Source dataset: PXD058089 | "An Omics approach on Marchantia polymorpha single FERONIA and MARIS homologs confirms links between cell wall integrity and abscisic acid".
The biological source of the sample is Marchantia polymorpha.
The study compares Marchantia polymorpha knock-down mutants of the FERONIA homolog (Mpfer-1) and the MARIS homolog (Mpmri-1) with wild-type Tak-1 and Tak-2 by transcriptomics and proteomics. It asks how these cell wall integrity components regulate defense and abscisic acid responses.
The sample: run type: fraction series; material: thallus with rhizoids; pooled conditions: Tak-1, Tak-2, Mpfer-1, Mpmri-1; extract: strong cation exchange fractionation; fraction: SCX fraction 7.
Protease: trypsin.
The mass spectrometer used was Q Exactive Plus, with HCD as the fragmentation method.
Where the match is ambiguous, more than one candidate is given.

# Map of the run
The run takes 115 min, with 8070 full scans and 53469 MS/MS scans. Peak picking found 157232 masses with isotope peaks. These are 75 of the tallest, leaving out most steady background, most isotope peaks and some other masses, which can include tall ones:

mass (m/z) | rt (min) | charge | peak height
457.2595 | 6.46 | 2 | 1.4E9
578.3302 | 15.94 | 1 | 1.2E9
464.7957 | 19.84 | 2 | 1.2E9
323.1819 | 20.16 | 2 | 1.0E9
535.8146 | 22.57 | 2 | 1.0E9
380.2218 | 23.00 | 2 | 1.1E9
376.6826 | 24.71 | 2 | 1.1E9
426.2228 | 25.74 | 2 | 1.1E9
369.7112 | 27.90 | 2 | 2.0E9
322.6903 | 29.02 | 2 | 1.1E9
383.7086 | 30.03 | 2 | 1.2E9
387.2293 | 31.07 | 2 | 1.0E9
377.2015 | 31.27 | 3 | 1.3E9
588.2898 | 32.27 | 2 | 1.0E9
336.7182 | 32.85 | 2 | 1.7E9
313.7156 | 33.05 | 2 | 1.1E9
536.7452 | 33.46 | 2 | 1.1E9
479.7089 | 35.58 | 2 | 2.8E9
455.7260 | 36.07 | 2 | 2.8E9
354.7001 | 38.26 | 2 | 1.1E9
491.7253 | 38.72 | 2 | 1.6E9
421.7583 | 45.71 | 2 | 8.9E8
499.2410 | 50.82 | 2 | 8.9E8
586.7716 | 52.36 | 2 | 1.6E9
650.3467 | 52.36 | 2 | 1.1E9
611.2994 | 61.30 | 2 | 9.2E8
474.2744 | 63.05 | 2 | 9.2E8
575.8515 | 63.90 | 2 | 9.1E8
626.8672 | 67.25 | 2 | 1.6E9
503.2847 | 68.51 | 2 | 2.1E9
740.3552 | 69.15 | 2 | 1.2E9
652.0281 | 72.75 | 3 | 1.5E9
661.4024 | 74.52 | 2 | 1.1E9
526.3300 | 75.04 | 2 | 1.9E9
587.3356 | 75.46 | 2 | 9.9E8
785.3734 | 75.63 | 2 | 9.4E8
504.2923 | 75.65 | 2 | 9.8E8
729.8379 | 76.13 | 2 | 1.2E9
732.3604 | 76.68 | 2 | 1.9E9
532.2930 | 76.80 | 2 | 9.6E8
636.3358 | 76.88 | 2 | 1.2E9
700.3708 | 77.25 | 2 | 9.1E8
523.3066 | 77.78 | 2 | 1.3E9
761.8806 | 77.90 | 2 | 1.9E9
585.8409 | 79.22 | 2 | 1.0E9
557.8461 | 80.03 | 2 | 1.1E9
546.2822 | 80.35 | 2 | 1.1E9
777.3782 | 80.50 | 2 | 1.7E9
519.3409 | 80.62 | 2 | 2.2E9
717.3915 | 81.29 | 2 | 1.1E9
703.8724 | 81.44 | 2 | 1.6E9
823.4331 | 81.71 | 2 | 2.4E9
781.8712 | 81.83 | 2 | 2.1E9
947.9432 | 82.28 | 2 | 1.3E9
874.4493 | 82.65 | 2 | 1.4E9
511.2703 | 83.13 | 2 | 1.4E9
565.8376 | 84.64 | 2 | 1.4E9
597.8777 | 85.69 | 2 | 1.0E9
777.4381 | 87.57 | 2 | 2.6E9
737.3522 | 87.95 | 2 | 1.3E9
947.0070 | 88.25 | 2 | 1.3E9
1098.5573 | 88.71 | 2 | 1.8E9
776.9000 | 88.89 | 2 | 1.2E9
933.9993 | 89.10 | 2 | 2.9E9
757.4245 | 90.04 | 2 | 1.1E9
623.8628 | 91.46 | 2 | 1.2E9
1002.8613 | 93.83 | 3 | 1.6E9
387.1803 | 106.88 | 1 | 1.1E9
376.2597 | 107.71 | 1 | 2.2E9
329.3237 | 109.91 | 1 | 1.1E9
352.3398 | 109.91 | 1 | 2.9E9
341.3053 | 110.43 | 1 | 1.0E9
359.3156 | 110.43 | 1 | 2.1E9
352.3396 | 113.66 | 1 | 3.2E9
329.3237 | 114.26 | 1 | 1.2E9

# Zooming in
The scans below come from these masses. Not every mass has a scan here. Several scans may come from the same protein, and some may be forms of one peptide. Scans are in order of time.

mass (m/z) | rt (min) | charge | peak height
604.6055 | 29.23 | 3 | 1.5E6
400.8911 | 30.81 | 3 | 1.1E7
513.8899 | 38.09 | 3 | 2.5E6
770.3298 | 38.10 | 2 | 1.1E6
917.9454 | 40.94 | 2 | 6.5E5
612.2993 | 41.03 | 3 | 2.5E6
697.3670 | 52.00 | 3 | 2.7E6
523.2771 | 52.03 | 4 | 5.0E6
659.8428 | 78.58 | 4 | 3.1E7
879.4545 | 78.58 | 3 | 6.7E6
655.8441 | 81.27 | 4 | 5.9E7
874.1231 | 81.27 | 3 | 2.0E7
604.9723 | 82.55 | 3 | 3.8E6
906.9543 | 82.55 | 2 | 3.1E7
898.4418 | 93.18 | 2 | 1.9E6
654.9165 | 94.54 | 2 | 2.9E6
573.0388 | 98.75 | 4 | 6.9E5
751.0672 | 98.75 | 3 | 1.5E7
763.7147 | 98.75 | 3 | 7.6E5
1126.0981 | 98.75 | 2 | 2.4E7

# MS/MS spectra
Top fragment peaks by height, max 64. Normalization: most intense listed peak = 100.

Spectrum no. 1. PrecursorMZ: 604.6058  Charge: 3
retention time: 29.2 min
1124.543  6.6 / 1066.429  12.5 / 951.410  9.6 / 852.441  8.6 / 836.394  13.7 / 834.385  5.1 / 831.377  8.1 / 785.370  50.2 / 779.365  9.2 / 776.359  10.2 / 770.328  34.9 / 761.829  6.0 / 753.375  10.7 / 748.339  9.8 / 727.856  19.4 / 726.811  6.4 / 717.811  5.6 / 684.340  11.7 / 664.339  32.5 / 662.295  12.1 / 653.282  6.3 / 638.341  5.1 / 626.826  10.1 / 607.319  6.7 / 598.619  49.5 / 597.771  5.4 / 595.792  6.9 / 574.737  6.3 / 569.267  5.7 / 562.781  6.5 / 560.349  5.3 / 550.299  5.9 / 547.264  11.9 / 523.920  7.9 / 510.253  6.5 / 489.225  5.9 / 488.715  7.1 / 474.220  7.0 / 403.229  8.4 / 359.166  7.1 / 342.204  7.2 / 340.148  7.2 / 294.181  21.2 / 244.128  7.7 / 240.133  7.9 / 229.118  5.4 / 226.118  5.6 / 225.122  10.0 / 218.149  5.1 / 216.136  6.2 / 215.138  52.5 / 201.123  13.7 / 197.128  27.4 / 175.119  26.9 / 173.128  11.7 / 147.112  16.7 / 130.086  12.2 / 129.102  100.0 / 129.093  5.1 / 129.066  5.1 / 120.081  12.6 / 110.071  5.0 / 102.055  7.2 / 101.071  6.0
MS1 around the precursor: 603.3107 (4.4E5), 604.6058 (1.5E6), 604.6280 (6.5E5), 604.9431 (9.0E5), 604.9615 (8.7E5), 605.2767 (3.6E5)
Ions assigned: [(102.055, "imm E"), (120.081, "imm F"), (175.119, "y1"), (403.229, "y3"), (474.220, "internal-KSEE"), (488.715, "b9++"), (489.225, "b5"), (550.299, "y4"), (574.737, "b11++"), (597.771, "y11++"), (607.319, "y5"), (653.282, "y12-H2O++"), (662.295, "y12++"), (664.339, "y6"), (717.811, "y13-H2O++"), (726.811, "y13++"), (761.829, "b15++"), (770.328, "y14++"), (779.365, "y7"), (834.385, "y15++"), (836.394, "y8"), (951.410, "y9"), (1066.429, "y10")]
ID: GSKSEEKDDGDGGFLDR, probability 0.99
Source protein: Water stress and hypersensitive response domain-containing protein (AXG93_4689s1100, A0A176WL85)

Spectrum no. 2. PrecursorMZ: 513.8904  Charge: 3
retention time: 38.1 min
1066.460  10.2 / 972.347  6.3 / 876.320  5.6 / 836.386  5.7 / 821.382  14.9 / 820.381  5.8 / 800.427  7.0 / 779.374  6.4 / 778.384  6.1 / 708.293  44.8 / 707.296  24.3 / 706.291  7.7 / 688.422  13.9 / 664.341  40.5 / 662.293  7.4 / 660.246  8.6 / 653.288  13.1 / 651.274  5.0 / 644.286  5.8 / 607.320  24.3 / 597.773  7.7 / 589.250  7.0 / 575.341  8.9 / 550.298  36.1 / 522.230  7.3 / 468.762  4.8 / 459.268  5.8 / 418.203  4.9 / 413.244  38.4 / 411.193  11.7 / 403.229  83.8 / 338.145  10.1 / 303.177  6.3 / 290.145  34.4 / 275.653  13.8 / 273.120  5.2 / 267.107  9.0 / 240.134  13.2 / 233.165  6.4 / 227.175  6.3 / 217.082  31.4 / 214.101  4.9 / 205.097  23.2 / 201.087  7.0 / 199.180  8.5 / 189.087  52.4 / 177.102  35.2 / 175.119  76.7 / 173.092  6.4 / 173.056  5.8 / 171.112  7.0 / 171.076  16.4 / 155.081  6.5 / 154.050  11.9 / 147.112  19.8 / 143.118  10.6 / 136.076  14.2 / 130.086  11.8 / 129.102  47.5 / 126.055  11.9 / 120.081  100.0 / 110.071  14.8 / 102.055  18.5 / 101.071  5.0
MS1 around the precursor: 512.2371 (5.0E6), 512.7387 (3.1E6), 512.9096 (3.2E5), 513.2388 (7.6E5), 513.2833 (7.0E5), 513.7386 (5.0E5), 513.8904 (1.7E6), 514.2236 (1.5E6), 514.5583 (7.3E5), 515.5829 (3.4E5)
Relative to scan 1, this peptide measures about 272.15 Da lighter. Recurring here: scan 1's y3, y4, y5, y6, y7, y8, y11++ and y12++. Moved by the same mass: scan 1's b5 to 217.082 (b2 here).
Ions assigned: [(102.055, "imm E"), (120.081, "imm F"), (173.056, "internal-DG"), (175.119, "y1"), (177.102, "internal-GF-CO"), (189.087, "a2"), (205.097, "internal-GF"), (217.082, "b2"), (273.120, "y2-NH3"), (275.653, "y4++"), (290.145, "y2"), (403.229, "y3"), (550.298, "y4"), (589.250, "b5"), (597.773, "y11++"), (607.320, "y5"), (653.288, "y12-H2O++"), (662.293, "y12++"), (664.341, "y6"), (779.374, "y7"), (836.386, "y8"), (876.320, "b8"), (972.347, "b10-H2O")]
ID: SEEKDDGDGGFLDR, probability 0.99
Source protein: Water stress and hypersensitive response domain-containing protein (AXG93_4689s1100, A0A176WL85)

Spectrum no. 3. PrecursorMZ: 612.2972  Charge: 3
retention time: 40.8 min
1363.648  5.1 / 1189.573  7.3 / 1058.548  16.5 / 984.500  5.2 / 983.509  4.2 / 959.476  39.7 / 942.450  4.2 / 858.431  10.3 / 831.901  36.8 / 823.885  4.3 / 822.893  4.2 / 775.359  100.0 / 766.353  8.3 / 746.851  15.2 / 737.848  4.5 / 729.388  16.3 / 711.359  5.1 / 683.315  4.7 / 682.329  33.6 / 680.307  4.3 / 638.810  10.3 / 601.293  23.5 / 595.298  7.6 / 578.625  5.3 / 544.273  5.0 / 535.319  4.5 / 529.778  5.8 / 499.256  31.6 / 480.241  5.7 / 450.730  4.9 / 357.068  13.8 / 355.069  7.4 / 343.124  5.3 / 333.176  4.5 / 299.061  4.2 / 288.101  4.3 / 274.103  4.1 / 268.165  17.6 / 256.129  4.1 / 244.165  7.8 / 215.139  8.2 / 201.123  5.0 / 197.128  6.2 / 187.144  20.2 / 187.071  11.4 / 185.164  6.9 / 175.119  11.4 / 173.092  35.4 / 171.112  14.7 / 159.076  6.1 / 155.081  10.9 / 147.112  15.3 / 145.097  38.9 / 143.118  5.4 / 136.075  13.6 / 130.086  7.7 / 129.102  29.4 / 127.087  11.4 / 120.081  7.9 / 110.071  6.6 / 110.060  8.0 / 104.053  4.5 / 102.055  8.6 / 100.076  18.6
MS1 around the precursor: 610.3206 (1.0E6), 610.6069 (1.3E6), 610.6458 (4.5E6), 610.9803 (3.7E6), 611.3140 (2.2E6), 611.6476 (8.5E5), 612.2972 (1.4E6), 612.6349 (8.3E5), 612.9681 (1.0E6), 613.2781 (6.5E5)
Ions assigned: [(102.055, "imm E"), (104.053, "imm M"), (129.102, "y1-H2O"), (130.086, "y1-NH3"), (143.118, "internal-LG-CO"), (145.097, "a2"), (147.112, "y1"), (155.081, "b2-H2O"), (159.076, "internal-GE-CO"), (171.112, "internal-LG"), (173.092, "b2"), (187.071, "internal-GE"), (187.144, "internal-TL-CO"), (197.128, "internal-TL-H2O"), (201.123, "internal-VT"), (215.139, "internal-TL"), (268.165, "b3-H2O"), (274.103, "internal-GES"), (333.176, "y3"), (480.241, "y9++"), (529.778, "y10++"), (544.273, "y5"), (595.298, "y11++"), (601.293, "y6"), (638.810, "y12++"), (682.329, "y13++"), (729.388, "y7"), (737.848, "y14-H2O++"), (746.851, "y14++"), (766.353, "y15-H2O++"), (775.359, "y15++"), (822.893, "y16-H2O++"), (831.901, "y16++"), (858.431, "y8"), (942.450, "y9-NH3"), (959.476, "y9"), (1058.548, "y10"), (1363.648, "y13")]
ID: ATLGESSMVTEKGPNGEK, probability 0.99
Source protein: Water stress and hypersensitive response domain-containing protein (AXG93_4689s1100, A0A176WL85)

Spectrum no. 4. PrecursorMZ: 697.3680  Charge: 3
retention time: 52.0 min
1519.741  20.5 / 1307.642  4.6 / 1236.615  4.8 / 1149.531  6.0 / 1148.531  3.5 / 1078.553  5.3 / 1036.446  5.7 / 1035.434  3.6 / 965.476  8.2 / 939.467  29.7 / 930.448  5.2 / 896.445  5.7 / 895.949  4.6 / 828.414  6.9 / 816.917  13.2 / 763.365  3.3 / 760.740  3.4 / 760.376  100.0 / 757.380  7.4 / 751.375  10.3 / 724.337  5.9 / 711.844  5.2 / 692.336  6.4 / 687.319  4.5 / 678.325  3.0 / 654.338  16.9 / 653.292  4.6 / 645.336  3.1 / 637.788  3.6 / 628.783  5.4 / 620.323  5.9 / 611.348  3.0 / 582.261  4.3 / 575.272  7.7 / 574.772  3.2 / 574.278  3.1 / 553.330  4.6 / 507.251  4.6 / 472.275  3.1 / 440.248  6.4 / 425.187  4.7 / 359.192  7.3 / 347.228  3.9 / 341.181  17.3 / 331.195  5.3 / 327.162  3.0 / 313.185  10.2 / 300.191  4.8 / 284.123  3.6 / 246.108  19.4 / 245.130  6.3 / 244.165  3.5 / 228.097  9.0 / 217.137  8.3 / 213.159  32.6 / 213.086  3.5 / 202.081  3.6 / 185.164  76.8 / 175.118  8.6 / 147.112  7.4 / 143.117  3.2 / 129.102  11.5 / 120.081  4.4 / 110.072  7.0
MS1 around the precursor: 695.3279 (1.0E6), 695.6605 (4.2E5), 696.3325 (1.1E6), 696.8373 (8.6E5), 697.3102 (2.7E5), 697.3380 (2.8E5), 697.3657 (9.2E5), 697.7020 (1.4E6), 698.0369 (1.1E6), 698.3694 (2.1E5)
Ions assigned: [(110.072, "imm H"), (129.102, "y1-H2O"), (147.112, "y1"), (185.164, "a2"), (213.086, "internal-PD"), (213.159, "b2"), (228.097, "internal-SGT-H2O"), (246.108, "internal-SGT"), (284.123, "internal-PDA"), (300.191, "b3"), (347.228, "y3"), (359.192, "internal-SGTI"), (440.248, "b5-H2O"), (553.330, "b6-H2O"), (620.323, "y6"), (645.336, "y13-H2O++"), (654.338, "y13++"), (711.844, "y14++"), (751.375, "y15-H2O++"), (757.380, "y7"), (760.376, "y15++"), (816.917, "y16++"), (828.414, "y8"), (895.949, "y18++"), (896.445, "y18++ isotope"), (939.467, "y19++"), (965.476, "y9"), (1078.553, "y10"), (1519.741, "y15")]
ID: LVSGTIPDAGTIHAHGSETVK, probability 0.99
Source protein: Water stress and hypersensitive response domain-containing protein (AXG93_4689s1100, A0A176WL85)

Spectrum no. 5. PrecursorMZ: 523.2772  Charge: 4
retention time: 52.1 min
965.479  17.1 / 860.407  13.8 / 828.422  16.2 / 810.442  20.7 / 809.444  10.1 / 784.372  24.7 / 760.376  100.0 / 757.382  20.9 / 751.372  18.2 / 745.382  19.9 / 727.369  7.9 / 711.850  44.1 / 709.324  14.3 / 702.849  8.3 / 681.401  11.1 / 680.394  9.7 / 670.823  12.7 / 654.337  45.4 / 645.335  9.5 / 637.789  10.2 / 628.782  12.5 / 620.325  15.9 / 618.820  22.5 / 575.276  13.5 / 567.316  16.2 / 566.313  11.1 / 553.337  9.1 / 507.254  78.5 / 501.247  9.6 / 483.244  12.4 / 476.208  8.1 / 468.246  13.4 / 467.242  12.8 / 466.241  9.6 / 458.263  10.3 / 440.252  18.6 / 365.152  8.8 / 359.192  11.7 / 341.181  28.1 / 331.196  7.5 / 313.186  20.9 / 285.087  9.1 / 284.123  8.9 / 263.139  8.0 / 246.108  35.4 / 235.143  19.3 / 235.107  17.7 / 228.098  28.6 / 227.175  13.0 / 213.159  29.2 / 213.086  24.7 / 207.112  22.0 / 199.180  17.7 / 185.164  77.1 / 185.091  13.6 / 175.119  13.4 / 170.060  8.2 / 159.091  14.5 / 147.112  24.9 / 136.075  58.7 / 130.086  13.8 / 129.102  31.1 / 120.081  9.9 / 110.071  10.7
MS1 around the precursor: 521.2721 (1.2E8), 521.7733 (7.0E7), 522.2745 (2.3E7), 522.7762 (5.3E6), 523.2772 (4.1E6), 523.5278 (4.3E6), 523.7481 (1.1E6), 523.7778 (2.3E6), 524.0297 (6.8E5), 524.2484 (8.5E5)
Same neutral mass as scan 4, in a different charge state and at about the same time. Shared peaks include scan 4's y1, y6, y7, y8, y9, y13++, y14++ and y15++.
Ions assigned: [(110.071, "imm H"), (129.102, "y1-H2O"), (130.086, "y1-NH3"), (147.112, "y1"), (185.091, "internal-PD-CO"), (185.164, "a2"), (213.086, "internal-PD"), (213.159, "b2"), (228.098, "internal-SGT-H2O"), (246.108, "internal-SGT"), (284.123, "internal-PDA"), (359.192, "internal-SGTI"), (440.252, "b5-H2O"), (458.263, "b5"), (483.244, "y9++"), (507.254, "y15+++"), (553.337, "b6-H2O"), (618.820, "y12++"), (620.325, "y6"), (645.335, "y13-H2O++"), (654.337, "y13++"), (702.849, "y14-H2O++"), (711.850, "y14++"), (751.372, "y15-H2O++"), (757.382, "y7"), (760.376, "y15++"), (828.422, "y8"), (965.479, "y9")]
ID: LVSGTIPDAGTIHAHGSETVK, probability 0.99
Source protein: Water stress and hypersensitive response domain-containing protein (AXG93_4689s1100, A0A176WL85)

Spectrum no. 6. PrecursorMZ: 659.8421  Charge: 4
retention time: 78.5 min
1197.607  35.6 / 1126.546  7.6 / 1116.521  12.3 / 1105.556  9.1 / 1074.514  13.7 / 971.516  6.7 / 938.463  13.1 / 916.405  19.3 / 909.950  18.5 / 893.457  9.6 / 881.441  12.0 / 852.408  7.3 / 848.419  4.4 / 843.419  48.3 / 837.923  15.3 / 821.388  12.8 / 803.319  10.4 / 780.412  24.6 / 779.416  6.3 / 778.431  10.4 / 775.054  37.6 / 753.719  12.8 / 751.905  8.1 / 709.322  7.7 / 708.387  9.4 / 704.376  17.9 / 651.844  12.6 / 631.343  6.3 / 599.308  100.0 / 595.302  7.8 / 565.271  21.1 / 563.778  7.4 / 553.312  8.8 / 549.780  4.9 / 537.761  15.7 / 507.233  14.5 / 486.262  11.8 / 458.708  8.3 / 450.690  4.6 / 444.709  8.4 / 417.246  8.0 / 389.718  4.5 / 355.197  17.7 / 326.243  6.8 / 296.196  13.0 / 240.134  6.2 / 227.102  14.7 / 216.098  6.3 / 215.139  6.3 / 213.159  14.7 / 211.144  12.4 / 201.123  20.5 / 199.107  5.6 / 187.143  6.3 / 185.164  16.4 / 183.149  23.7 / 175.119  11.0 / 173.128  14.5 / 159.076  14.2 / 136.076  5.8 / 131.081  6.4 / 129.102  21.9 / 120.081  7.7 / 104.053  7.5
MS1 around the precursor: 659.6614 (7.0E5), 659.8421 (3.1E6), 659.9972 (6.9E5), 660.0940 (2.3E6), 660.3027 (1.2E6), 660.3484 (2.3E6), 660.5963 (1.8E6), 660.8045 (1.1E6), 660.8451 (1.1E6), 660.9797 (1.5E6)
Ions assigned: [(104.053, "imm M"), (173.128, "a2"), (175.119, "y1"), (183.149, "internal-IP-CO"), (199.107, "internal-PE-CO"), (201.123, "b2"), (211.144, "internal-IP"), (227.102, "internal-PE"), (296.196, "b3-H2O"), (355.197, "internal-PEK"), (417.246, "y3"), (486.262, "y8++"), (599.308, "y10++"), (631.343, "y5"), (704.376, "y12++"), (775.054, "y20+++"), (843.419, "y7"), (971.516, "y8"), (1116.521, "b10"), (1197.607, "y10")]
ID: ISIPM(ox)DKEGEIPIPEKPDVDLER, probability 0.90
Source protein: Water stress and hypersensitive response domain-containing protein (AXG93_4689s1100, A0A176WL85)

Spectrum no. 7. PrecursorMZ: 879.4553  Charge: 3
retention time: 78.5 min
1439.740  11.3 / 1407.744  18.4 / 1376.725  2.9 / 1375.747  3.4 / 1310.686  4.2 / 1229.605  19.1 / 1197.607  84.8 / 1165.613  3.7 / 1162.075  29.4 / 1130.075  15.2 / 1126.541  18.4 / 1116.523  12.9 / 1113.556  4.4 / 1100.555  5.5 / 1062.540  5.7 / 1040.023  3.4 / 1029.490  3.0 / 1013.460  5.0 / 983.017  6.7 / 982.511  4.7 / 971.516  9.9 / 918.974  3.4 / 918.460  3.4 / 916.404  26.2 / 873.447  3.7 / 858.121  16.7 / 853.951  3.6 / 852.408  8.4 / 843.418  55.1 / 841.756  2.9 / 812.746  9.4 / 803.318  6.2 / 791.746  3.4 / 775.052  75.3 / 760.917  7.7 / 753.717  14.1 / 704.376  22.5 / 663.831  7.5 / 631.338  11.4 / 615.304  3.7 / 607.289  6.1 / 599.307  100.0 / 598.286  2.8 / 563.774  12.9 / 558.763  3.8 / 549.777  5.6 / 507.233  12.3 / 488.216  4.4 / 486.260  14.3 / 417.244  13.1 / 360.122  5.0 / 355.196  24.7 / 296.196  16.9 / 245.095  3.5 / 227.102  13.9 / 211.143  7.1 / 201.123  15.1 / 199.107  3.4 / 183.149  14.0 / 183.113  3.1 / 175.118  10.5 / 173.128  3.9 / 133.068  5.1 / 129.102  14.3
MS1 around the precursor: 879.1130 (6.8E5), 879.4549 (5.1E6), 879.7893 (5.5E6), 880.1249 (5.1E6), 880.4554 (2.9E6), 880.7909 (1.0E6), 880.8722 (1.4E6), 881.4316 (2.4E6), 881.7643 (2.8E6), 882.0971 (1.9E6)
Same neutral mass as scan 6, at another charge and at about the same time. Shared peaks include scan 6's y5, y7, y8, y8++, y10, y10++, y12++ and y20+++.
Ions assigned: [(173.128, "a2"), (175.118, "y1"), (183.113, "b2-H2O"), (183.149, "internal-IP-CO"), (199.107, "internal-PE-CO"), (201.123, "b2"), (211.143, "internal-IP"), (227.102, "internal-PE"), (245.095, "internal-PM(ox)"), (296.196, "b3-H2O"), (355.196, "internal-PEK"), (360.122, "internal-PM(ox)D"), (417.244, "y3"), (486.260, "y8++"), (488.216, "internal-PM(ox)DK"), (558.763, "b10++"), (599.307, "y10++"), (615.304, "b11++"), (631.338, "y5"), (663.831, "b12++"), (704.376, "y12++"), (760.917, "y13++"), (775.052, "y20+++"), (812.746, "y21+++"), (841.756, "y22+++"), (843.418, "y7"), (853.951, "y15++"), (858.121, "prec-CH4SO+++"), (873.447, "prec-H2O+++"), (971.516, "y8"), (982.511, "y17++"), (983.017, "y17++ isotope"), (1040.023, "y18++"), (1100.555, "y9"), (1113.556, "y19++"), (1116.523, "b10"), (1130.075, "y20-CH4SO++"), (1162.075, "y20++"), (1165.613, "b11-CH4SO"), (1197.607, "y10"), (1229.605, "b11"), (1310.686, "y11"), (1375.747, "b13-CH4SO"), (1407.744, "y12"), (1439.740, "b13")]
ID: ISIPM(ox)DKEGEIPIPEKPDVDLER, probability 0.99
Source protein: Water stress and hypersensitive response domain-containing protein (AXG93_4689s1100, A0A176WL85)

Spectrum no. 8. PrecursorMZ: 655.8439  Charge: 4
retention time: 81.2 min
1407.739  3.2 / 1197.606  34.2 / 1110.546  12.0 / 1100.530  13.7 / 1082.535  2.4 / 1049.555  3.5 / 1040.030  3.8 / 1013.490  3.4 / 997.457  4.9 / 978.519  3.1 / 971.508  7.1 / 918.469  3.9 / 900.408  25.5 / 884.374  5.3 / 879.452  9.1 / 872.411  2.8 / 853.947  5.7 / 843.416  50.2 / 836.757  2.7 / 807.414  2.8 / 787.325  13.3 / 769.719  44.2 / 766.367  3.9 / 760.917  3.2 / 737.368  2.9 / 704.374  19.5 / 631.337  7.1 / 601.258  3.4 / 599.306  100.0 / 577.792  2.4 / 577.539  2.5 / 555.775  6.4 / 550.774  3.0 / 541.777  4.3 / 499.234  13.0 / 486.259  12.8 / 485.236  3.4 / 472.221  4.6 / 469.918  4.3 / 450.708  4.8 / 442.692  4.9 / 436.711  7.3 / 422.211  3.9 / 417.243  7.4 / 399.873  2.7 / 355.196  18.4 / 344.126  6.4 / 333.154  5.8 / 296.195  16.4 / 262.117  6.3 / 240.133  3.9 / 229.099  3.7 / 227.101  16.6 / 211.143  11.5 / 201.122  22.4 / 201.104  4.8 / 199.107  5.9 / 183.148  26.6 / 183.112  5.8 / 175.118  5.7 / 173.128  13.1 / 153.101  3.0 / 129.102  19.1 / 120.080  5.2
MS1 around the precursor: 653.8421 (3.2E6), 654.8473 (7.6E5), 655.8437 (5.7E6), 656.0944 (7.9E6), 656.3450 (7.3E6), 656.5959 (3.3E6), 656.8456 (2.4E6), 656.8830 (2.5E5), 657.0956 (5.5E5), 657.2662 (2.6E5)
Relative to scan 6, the neutral mass is about 15.99 Da lighter. The peaks in common include that scan's y3, y5, y7, y8, y8++, y10, y10++ and y12++. Moved by the same mass, divided by the ion's charge: scan 6's b10 to 1100.530, y20+++ to 769.719.
Ions assigned: [(173.128, "a2"), (175.118, "y1"), (183.112, "b2-H2O"), (183.148, "internal-IP-CO"), (199.107, "internal-PE-CO"), (201.104, "internal-PM-CO"), (201.122, "b2"), (211.143, "internal-IP"), (227.101, "internal-PE"), (229.099, "internal-PM"), (296.195, "b3-H2O"), (344.126, "internal-PMD"), (355.196, "internal-PEK"), (399.873, "y10+++"), (417.243, "y3"), (422.211, "y7++"), (469.918, "y12+++"), (472.221, "internal-PMDK"), (486.259, "y8++"), (541.777, "y9-H2O++"), (577.539, "y20++++"), (577.792, "y20++++ isotope"), (599.306, "y10++"), (601.258, "internal-PMDKE"), (631.337, "y5"), (704.374, "y12++"), (737.368, "y19+++"), (760.917, "y13++"), (769.719, "y20+++"), (807.414, "y21+++"), (843.416, "y7"), (853.947, "y15++"), (918.469, "y16++"), (971.508, "y8"), (1040.030, "y18++"), (1100.530, "b10"), (1197.606, "y10"), (1407.739, "y12")]
ID: ISIPMDKEGEIPIPEKPDVDLER, probability 0.99
Source protein: Water stress and hypersensitive response domain-containing protein (AXG93_4689s1100, A0A176WL85)
Likely interfering peptide: FNAVLDIYEAR [z=2] - b2 262.117, b3 333.154, y6 766.367, y7 879.452, y8 978.519, y9 1049.555

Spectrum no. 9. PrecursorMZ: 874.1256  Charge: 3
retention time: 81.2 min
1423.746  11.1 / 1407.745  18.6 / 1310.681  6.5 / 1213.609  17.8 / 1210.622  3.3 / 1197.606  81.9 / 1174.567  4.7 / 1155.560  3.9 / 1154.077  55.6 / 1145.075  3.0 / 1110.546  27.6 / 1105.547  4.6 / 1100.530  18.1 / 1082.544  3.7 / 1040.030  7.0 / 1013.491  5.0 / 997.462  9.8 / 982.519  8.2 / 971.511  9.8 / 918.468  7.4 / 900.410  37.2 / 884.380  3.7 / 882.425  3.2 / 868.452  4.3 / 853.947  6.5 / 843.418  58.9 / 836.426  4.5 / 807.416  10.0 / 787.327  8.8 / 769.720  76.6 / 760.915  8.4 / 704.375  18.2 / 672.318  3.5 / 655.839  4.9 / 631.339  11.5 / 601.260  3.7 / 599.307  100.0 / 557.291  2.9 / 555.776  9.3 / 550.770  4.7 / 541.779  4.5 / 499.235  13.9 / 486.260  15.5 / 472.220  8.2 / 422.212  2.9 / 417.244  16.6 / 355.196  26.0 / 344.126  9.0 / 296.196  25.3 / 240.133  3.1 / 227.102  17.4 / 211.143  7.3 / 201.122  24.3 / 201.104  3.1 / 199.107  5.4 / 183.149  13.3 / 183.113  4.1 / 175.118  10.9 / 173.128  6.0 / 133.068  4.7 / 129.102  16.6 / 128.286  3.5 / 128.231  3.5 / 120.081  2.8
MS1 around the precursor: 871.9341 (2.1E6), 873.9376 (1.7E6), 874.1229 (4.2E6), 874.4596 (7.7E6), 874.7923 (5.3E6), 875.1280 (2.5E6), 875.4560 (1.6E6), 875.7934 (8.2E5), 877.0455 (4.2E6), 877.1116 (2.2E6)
Same neutral mass as scan 8, in a different charge state and at about the same time. The peaks in common include scan 8's y10++, y12, y12++, y15++, y16++, y18++, y20+++ and y21+++.
Ions assigned: [(173.128, "a2"), (175.118, "y1"), (183.113, "b2-H2O"), (183.149, "internal-IP-CO"), (199.107, "internal-PE-CO"), (201.122, "b2"), (211.143, "internal-IP"), (227.102, "internal-PE"), (296.196, "b3-H2O"), (344.126, "internal-PMD"), (355.196, "internal-PEK"), (417.244, "y3"), (422.212, "y7++"), (472.220, "internal-PMDK"), (486.260, "y8++"), (541.779, "y9-H2O++"), (550.770, "b10++"), (599.307, "y10++"), (601.260, "internal-PMDKE"), (631.339, "y5"), (655.839, "b12++"), (704.375, "y12++"), (769.720, "y20+++"), (807.416, "y21+++"), (836.426, "y22+++"), (843.418, "y7"), (853.947, "y15++"), (868.452, "prec-NH3+++"), (918.468, "y16++"), (971.511, "y8"), (982.519, "y17++"), (1040.030, "y18++"), (1082.544, "y9-H2O"), (1100.530, "b10"), (1105.547, "y19++"), (1145.075, "y20-H2O++"), (1154.077, "y20++"), (1197.606, "y10"), (1210.622, "y21++"), (1213.609, "b11"), (1310.681, "prec++"), (1407.745, "y12"), (1423.746, "b13")]
ID: ISIPMDKEGEIPIPEKPDVDLER, probability 0.99
Source protein: Water stress and hypersensitive response domain-containing protein (AXG93_4689s1100, A0A176WL85)

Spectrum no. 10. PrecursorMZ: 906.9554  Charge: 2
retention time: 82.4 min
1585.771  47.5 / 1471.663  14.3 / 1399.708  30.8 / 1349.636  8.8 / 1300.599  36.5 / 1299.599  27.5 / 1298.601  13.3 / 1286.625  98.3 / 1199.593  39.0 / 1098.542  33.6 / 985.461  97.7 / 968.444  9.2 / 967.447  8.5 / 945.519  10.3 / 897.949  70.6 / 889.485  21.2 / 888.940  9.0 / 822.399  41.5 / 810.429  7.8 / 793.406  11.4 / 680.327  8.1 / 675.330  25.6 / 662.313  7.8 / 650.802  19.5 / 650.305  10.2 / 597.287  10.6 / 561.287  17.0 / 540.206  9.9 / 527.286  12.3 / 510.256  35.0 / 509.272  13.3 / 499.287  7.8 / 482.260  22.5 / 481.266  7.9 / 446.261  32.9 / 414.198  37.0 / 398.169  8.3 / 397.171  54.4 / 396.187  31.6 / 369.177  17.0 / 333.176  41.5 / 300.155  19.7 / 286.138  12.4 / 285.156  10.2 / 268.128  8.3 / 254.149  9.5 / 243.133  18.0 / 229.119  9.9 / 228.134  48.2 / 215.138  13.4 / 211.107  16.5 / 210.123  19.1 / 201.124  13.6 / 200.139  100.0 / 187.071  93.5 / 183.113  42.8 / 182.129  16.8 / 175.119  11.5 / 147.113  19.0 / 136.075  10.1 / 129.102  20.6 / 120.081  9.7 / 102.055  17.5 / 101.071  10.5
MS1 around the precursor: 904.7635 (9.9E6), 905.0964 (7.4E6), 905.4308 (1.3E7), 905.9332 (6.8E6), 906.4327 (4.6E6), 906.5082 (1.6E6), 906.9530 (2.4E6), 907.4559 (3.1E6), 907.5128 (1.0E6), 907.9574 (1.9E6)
Ions assigned: [(101.071, "a1"), (102.055, "imm E"), (120.081, "imm F"), (129.102, "y1-H2O"), (136.075, "imm Y"), (147.113, "y1"), (183.113, "internal-IS-H2O"), (187.071, "internal-GE"), (200.139, "a2"), (201.124, "internal-IS"), (210.123, "b2-H2O"), (211.107, "b2-NH3"), (215.138, "internal-TI"), (228.134, "b2"), (229.119, "internal-DI"), (243.133, "internal-EI"), (268.128, "b3-NH3"), (285.156, "b3"), (286.138, "internal-VGE"), (300.155, "internal-GEI"), (333.176, "y3"), (396.187, "b4-H2O"), (397.171, "b4-NH3"), (414.198, "b4"), (446.261, "y4"), (499.287, "a5"), (509.272, "b5-H2O"), (510.256, "b5-NH3"), (527.286, "b5"), (540.206, "internal-YFND"), (561.287, "y5"), (597.287, "b6-NH3"), (675.330, "y6"), (810.429, "b8-H2O"), (822.399, "y7"), (897.949, "prec-H2O++"), (967.447, "y8-H2O"), (968.444, "y8-NH3"), (985.461, "y8"), (1098.542, "y9"), (1199.593, "y10"), (1286.625, "y11"), (1349.636, "b12-H2O"), (1399.708, "y12"), (1585.771, "y14")]
ID: QVGEISTIYFNDIGEK, probability 0.99
Source protein: Dirigent protein (AXG93_4831s1480, A0A176WBA8)

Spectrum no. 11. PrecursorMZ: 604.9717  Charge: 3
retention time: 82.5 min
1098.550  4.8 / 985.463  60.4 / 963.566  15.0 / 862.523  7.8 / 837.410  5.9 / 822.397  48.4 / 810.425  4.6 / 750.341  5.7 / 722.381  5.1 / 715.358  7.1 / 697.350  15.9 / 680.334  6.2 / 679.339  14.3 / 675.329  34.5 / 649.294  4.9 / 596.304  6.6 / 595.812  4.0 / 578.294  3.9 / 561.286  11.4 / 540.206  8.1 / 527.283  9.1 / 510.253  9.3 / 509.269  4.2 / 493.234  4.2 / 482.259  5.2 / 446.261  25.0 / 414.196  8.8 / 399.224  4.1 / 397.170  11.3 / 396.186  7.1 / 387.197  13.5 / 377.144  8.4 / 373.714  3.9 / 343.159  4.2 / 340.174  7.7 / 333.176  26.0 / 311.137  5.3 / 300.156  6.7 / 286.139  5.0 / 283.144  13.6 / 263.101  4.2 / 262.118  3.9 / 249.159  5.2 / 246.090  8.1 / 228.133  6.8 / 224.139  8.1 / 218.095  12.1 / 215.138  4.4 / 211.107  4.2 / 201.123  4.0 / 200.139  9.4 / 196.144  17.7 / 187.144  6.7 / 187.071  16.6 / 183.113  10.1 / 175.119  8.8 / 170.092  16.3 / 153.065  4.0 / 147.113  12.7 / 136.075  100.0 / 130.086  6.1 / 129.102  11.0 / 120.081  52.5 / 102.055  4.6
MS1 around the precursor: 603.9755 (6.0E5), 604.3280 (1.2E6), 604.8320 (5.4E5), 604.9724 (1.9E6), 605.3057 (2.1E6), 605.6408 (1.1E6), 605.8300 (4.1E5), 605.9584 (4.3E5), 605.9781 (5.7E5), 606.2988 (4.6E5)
Same neutral mass as scan 10, at another charge and at about the same time. Shared peaks include scan 10's y1, y3, y4, y5, y6, y7, y8 and y9.
Ions assigned: [(102.055, "imm E"), (120.081, "imm F"), (129.102, "y1-H2O"), (130.086, "y1-NH3"), (136.075, "imm Y"), (147.113, "y1"), (183.113, "internal-IS-H2O"), (187.071, "internal-GE"), (187.144, "internal-TI-CO"), (200.139, "a2"), (201.123, "internal-IS"), (211.107, "b2-NH3"), (215.138, "internal-TI"), (228.133, "b2"), (262.118, "internal-FN"), (283.144, "internal-YF-CO"), (286.139, "internal-VGE"), (300.156, "internal-GEI"), (311.137, "internal-YF"), (333.176, "y3"), (343.159, "internal-NDI"), (377.144, "internal-FND"), (396.186, "b4-H2O"), (397.170, "b4-NH3"), (399.224, "internal-VGEI"), (414.196, "b4"), (446.261, "y4"), (493.234, "y8++"), (509.269, "b5-H2O"), (510.253, "b5-NH3"), (527.283, "b5"), (540.206, "internal-YFND"), (561.286, "y5"), (596.304, "b6-H2O"), (675.329, "y6"), (697.350, "b7-H2O"), (715.358, "b7"), (810.425, "b8-H2O"), (822.397, "y7"), (985.463, "y8"), (1098.550, "y9")]
ID: QVGEISTIYFNDIGEK, probability 0.99
Source protein: Dirigent protein (AXG93_4831s1480, A0A176WBA8)

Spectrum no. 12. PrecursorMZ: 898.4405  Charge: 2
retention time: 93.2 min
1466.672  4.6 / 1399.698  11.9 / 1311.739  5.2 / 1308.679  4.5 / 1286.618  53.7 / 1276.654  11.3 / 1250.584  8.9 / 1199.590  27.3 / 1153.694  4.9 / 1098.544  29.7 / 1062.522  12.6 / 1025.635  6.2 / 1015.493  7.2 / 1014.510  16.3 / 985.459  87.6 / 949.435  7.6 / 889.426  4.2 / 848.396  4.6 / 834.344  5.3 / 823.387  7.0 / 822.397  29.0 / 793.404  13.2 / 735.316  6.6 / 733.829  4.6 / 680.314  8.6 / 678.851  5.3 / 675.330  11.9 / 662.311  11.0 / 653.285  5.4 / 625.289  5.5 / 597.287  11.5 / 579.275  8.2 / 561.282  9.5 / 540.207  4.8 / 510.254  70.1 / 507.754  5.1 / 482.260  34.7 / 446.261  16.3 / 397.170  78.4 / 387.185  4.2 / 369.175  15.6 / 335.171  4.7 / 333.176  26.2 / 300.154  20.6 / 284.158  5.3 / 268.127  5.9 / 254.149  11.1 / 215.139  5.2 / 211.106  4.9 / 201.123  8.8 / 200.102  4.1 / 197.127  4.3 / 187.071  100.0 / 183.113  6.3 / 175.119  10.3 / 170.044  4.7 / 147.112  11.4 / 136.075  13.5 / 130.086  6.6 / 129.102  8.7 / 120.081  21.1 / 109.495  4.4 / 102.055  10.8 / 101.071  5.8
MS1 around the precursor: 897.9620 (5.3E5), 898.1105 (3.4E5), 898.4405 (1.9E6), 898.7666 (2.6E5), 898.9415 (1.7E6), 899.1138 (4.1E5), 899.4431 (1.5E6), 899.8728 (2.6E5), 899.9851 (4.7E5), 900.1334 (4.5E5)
Against scan 11, the neutral mass is about 17.03 Da lighter. The peaks in common include scan 11's y1, y3, y4, y5, y6, y7, y8 and y9. Moved by the same mass: that scan's b2 to 211.106, b4 to 397.170, b5 to 510.254.
Ions assigned: [(101.071, "imm Q"), (102.055, "imm E"), (120.081, "imm F"), (129.102, "y1-H2O"), (130.086, "y1-NH3"), (136.075, "imm Y"), (147.112, "y1"), (183.113, "a2"), (187.071, "internal-GE"), (197.127, "internal-TI-H2O"), (201.123, "internal-IS"), (211.106, "b2"), (215.139, "internal-TI"), (268.127, "b3"), (300.154, "internal-GEI"), (333.176, "y3"), (369.175, "a4"), (387.185, "internal-GEIS"), (397.170, "b4"), (446.261, "y4"), (482.260, "a5"), (510.254, "b5"), (540.207, "internal-YFND"), (561.282, "y5"), (579.275, "b6-H2O"), (597.287, "b6"), (675.330, "y6"), (822.397, "y7"), (889.426, "prec-H2O++"), (985.459, "y8"), (1098.544, "y9"), (1199.590, "y10"), (1286.618, "y11"), (1399.698, "y12")]
ID: (pyro)-QVGEISTIYFNDIGEK, probability 0.99
Source protein: Dirigent protein (AXG93_4831s1480, A0A176WBA8)

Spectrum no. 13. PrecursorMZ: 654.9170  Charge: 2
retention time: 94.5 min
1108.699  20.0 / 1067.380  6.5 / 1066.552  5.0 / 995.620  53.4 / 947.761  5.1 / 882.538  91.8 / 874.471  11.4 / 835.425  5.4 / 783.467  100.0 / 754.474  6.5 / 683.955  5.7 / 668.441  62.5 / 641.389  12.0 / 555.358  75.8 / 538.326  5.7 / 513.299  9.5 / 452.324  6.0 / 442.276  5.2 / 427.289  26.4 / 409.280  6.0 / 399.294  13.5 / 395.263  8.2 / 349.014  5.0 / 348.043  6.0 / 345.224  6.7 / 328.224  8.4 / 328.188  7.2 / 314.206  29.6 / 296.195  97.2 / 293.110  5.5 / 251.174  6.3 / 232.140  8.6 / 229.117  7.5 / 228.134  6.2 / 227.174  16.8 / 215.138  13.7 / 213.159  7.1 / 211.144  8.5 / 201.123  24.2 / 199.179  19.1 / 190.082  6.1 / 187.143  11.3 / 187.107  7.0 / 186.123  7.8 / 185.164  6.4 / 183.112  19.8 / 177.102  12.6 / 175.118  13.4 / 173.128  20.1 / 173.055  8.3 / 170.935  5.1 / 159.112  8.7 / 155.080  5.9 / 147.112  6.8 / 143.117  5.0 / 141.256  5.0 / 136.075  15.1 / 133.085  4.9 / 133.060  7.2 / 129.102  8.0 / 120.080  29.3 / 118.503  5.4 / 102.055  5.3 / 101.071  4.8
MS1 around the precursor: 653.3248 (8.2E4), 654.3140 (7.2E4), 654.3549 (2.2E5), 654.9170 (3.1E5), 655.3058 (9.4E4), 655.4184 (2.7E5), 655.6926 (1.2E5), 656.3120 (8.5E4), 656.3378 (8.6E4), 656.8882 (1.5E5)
Ions assigned: [(173.128, "a2"), (175.118, "y1"), (183.112, "b2-H2O"), (185.164, "internal-LV-CO"), (187.143, "internal-TL-CO"), (199.179, "internal-LL-CO"), (201.123, "b2"), (211.144, "internal-IP"), (213.159, "internal-LV"), (215.138, "internal-TL"), (227.174, "internal-LL"), (229.117, "internal-DI"), (232.140, "y2"), (296.195, "b3-H2O"), (314.206, "b3"), (328.224, "internal-TLL"), (345.224, "y3"), (399.294, "a4"), (409.280, "b4-H2O"), (427.289, "b4"), (538.326, "y5-NH3"), (555.358, "y5"), (641.389, "b6"), (668.441, "y6"), (754.474, "b7"), (783.467, "y7"), (882.538, "y8"), (995.620, "y9"), (1108.699, "y10")]
ID: VTLLVDIPIIGR, probability 0.99
Source protein: Water stress and hypersensitive response domain-containing protein (AXG93_4689s1100, A0A176WL85)

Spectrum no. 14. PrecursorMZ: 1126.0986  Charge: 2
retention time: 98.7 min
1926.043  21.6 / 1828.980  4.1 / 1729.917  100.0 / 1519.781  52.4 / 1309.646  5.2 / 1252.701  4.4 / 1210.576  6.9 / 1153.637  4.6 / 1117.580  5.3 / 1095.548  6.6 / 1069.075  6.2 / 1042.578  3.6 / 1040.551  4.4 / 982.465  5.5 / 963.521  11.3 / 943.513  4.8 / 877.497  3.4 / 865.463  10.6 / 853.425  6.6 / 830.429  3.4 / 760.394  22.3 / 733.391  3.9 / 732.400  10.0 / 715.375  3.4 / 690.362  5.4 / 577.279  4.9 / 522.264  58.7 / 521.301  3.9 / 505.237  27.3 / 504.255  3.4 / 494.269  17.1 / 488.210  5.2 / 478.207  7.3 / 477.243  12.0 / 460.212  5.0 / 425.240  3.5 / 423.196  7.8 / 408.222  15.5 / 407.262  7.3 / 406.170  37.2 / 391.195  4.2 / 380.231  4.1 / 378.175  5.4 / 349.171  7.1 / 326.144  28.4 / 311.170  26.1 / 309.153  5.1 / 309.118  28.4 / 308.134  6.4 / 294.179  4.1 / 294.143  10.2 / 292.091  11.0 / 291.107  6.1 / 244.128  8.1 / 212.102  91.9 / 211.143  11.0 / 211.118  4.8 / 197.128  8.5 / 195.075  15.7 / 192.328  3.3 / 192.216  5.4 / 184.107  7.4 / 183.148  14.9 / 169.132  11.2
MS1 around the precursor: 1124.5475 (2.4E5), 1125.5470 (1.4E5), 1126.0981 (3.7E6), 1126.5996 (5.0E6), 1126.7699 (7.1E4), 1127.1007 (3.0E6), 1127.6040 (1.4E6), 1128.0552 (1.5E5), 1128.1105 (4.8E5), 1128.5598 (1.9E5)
Ions assigned: [(169.132, "internal-PV-CO"), (183.148, "internal-PI-CO"), (184.107, "a2"), (195.075, "b2-NH3"), (197.128, "internal-PV"), (211.143, "internal-PI"), (212.102, "b2"), (244.128, "y2-H2O"), (294.179, "internal-PVP"), (308.134, "b3-H2O"), (309.118, "b3-NH3"), (309.153, "internal-PNP"), (311.170, "internal-NPV"), (326.144, "b3"), (349.171, "y3"), (406.170, "b4-NH3"), (407.262, "internal-PVPI"), (408.222, "internal-PNPV"), (423.196, "b4"), (425.240, "internal-PLVD"), (478.207, "y4"), (494.269, "a5"), (504.255, "b5-H2O"), (505.237, "b5-NH3"), (522.264, "b5"), (577.279, "y5"), (690.362, "y6"), (715.375, "b7-NH3"), (732.400, "b7"), (760.394, "y13++"), (853.425, "y7"), (865.463, "y15++"), (963.521, "y17++"), (982.465, "y8"), (1069.075, "y19++"), (1095.548, "y9"), (1117.580, "prec-NH3++"), (1210.576, "y10"), (1309.646, "y11"), (1519.781, "y13"), (1729.917, "y15"), (1828.980, "y16"), (1926.043, "y17")]
ID: NPNPVPIPLVDIEYLVESDK, probability 0.99
Source protein: Water stress and hypersensitive response domain-containing protein (AXG93_4689s1100, A0A176WL85)

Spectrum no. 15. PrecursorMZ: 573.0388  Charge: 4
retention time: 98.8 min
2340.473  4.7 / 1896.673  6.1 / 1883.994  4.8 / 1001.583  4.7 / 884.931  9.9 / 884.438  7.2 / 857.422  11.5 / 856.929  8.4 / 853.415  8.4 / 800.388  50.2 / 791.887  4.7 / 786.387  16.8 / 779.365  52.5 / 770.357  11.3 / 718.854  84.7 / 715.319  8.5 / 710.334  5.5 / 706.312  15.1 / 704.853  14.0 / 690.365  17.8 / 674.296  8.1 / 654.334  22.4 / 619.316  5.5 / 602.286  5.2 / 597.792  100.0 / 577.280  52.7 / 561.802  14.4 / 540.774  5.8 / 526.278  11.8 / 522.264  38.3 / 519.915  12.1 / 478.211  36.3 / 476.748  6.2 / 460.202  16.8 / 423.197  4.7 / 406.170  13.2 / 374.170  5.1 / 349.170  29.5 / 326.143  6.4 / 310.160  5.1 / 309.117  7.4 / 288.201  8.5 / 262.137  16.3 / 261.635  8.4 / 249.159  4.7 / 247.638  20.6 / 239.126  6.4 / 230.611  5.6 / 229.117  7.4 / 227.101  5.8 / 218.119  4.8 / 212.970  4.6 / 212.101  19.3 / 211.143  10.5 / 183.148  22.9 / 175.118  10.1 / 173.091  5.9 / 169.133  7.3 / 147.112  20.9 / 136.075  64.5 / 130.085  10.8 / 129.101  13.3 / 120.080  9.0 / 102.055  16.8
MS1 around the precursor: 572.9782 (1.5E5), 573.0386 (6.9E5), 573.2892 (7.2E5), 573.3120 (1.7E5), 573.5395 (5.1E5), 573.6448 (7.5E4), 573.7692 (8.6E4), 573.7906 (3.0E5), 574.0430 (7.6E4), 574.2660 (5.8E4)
Against scan 14, the neutral mass is about 37.94 Da heavier. Recurring here: that scan's b3, b4, b5, y3, y4, y5, y6 and y7. Moved by the same mass, divided by the ion's charge: that scan's y13++ to 779.365, y15++ to 884.438.
Ions assigned: [(102.055, "imm E"), (129.101, "y1-H2O"), (130.085, "y1-NH3"), (136.075, "imm Y"), (147.112, "y1"), (183.148, "internal-PI-CO"), (211.143, "internal-PI"), (212.101, "b2"), (229.117, "internal-VE"), (262.137, "y2"), (309.117, "b3-NH3"), (326.143, "b3"), (349.170, "y3"), (406.170, "b4-NH3"), (423.197, "b4"), (460.202, "y4-H2O"), (478.211, "y4"), (522.264, "b5"), (577.280, "y5"), (602.286, "b6-NH3"), (619.316, "b6"), (674.296, "y11++"), (690.365, "y6"), (770.357, "y13-H2O++"), (779.365, "y13++"), (853.415, "y7"), (884.438, "y15++")]
ID: NPNPVPIPLVDIEYLVESDK, carrying a calcium ion in place of two protons (+37.947 Da) at an undetermined site, probability 0.90
Source protein: Water stress and hypersensitive response domain-containing protein (AXG93_4689s1100, A0A176WL85)

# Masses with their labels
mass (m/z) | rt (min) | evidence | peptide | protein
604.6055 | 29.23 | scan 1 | GSKSEEKDDGDGGFLDR | Water stress and hypersensitive response domain-containing protein (A0A176WL85)
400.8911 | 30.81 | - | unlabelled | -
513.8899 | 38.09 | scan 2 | SEEKDDGDGGFLDR | Water stress and hypersensitive response domain-containing protein (A0A176WL85)
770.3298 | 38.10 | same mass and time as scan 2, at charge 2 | SEEKDDGDGGFLDR | Water stress and hypersensitive response domain-containing protein (A0A176WL85)
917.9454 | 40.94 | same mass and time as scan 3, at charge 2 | ATLGESSMVTEKGPNGEK | Water stress and hypersensitive response domain-containing protein (A0A176WL85)
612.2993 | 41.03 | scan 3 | ATLGESSMVTEKGPNGEK | Water stress and hypersensitive response domain-containing protein (A0A176WL85)
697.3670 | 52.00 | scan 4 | LVSGTIPDAGTIHAHGSETVK | Water stress and hypersensitive response domain-containing protein (A0A176WL85)
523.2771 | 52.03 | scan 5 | LVSGTIPDAGTIHAHGSETVK | Water stress and hypersensitive response domain-containing protein (A0A176WL85)
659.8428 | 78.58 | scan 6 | ISIPM(ox)DKEGEIPIPEKPDVDLER | Water stress and hypersensitive response domain-containing protein (A0A176WL85)
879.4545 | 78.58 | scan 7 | ISIPM(ox)DKEGEIPIPEKPDVDLER | Water stress and hypersensitive response domain-containing protein (A0A176WL85)
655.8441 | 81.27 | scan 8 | ISIPMDKEGEIPIPEKPDVDLER | Water stress and hypersensitive response domain-containing protein (A0A176WL85)
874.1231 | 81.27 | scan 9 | ISIPMDKEGEIPIPEKPDVDLER | Water stress and hypersensitive response domain-containing protein (A0A176WL85)
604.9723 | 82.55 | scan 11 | QVGEISTIYFNDIGEK | Dirigent protein (A0A176WBA8)
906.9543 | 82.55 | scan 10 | QVGEISTIYFNDIGEK | Dirigent protein (A0A176WBA8)
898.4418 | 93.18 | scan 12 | (pyro)-QVGEISTIYFNDIGEK | Dirigent protein (A0A176WBA8)
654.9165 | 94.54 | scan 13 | VTLLVDIPIIGR | Water stress and hypersensitive response domain-containing protein (A0A176WL85)
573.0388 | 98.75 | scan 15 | NPNPVPIPLVDIEYLVESDK plus a calcium ion in place of two protons (+37.947 Da), site not determined | Water stress and hypersensitive response domain-containing protein (A0A176WL85)
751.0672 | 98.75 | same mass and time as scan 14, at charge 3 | NPNPVPIPLVDIEYLVESDK | Water stress and hypersensitive response domain-containing protein (A0A176WL85)
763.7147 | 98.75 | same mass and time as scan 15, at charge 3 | NPNPVPIPLVDIEYLVESDK with a calcium ion in place of two protons (+37.947 Da); the site is not settled | Water stress and hypersensitive response domain-containing protein (A0A176WL85)
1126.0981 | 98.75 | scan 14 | NPNPVPIPLVDIEYLVESDK | Water stress and hypersensitive response domain-containing protein (A0A176WL85)

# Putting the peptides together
- Scans 1, 2, 3, 4, 5, 6, 7, 8, 9, 13, 14 and 15: 7 peptides of Water stress and hypersensitive response domain-containing protein (AXG93_4689s1100, A0A176WL85). These scans cover residues 11-27, 75-94, 97-117, 146-180 and 226-243 of its 340 residues.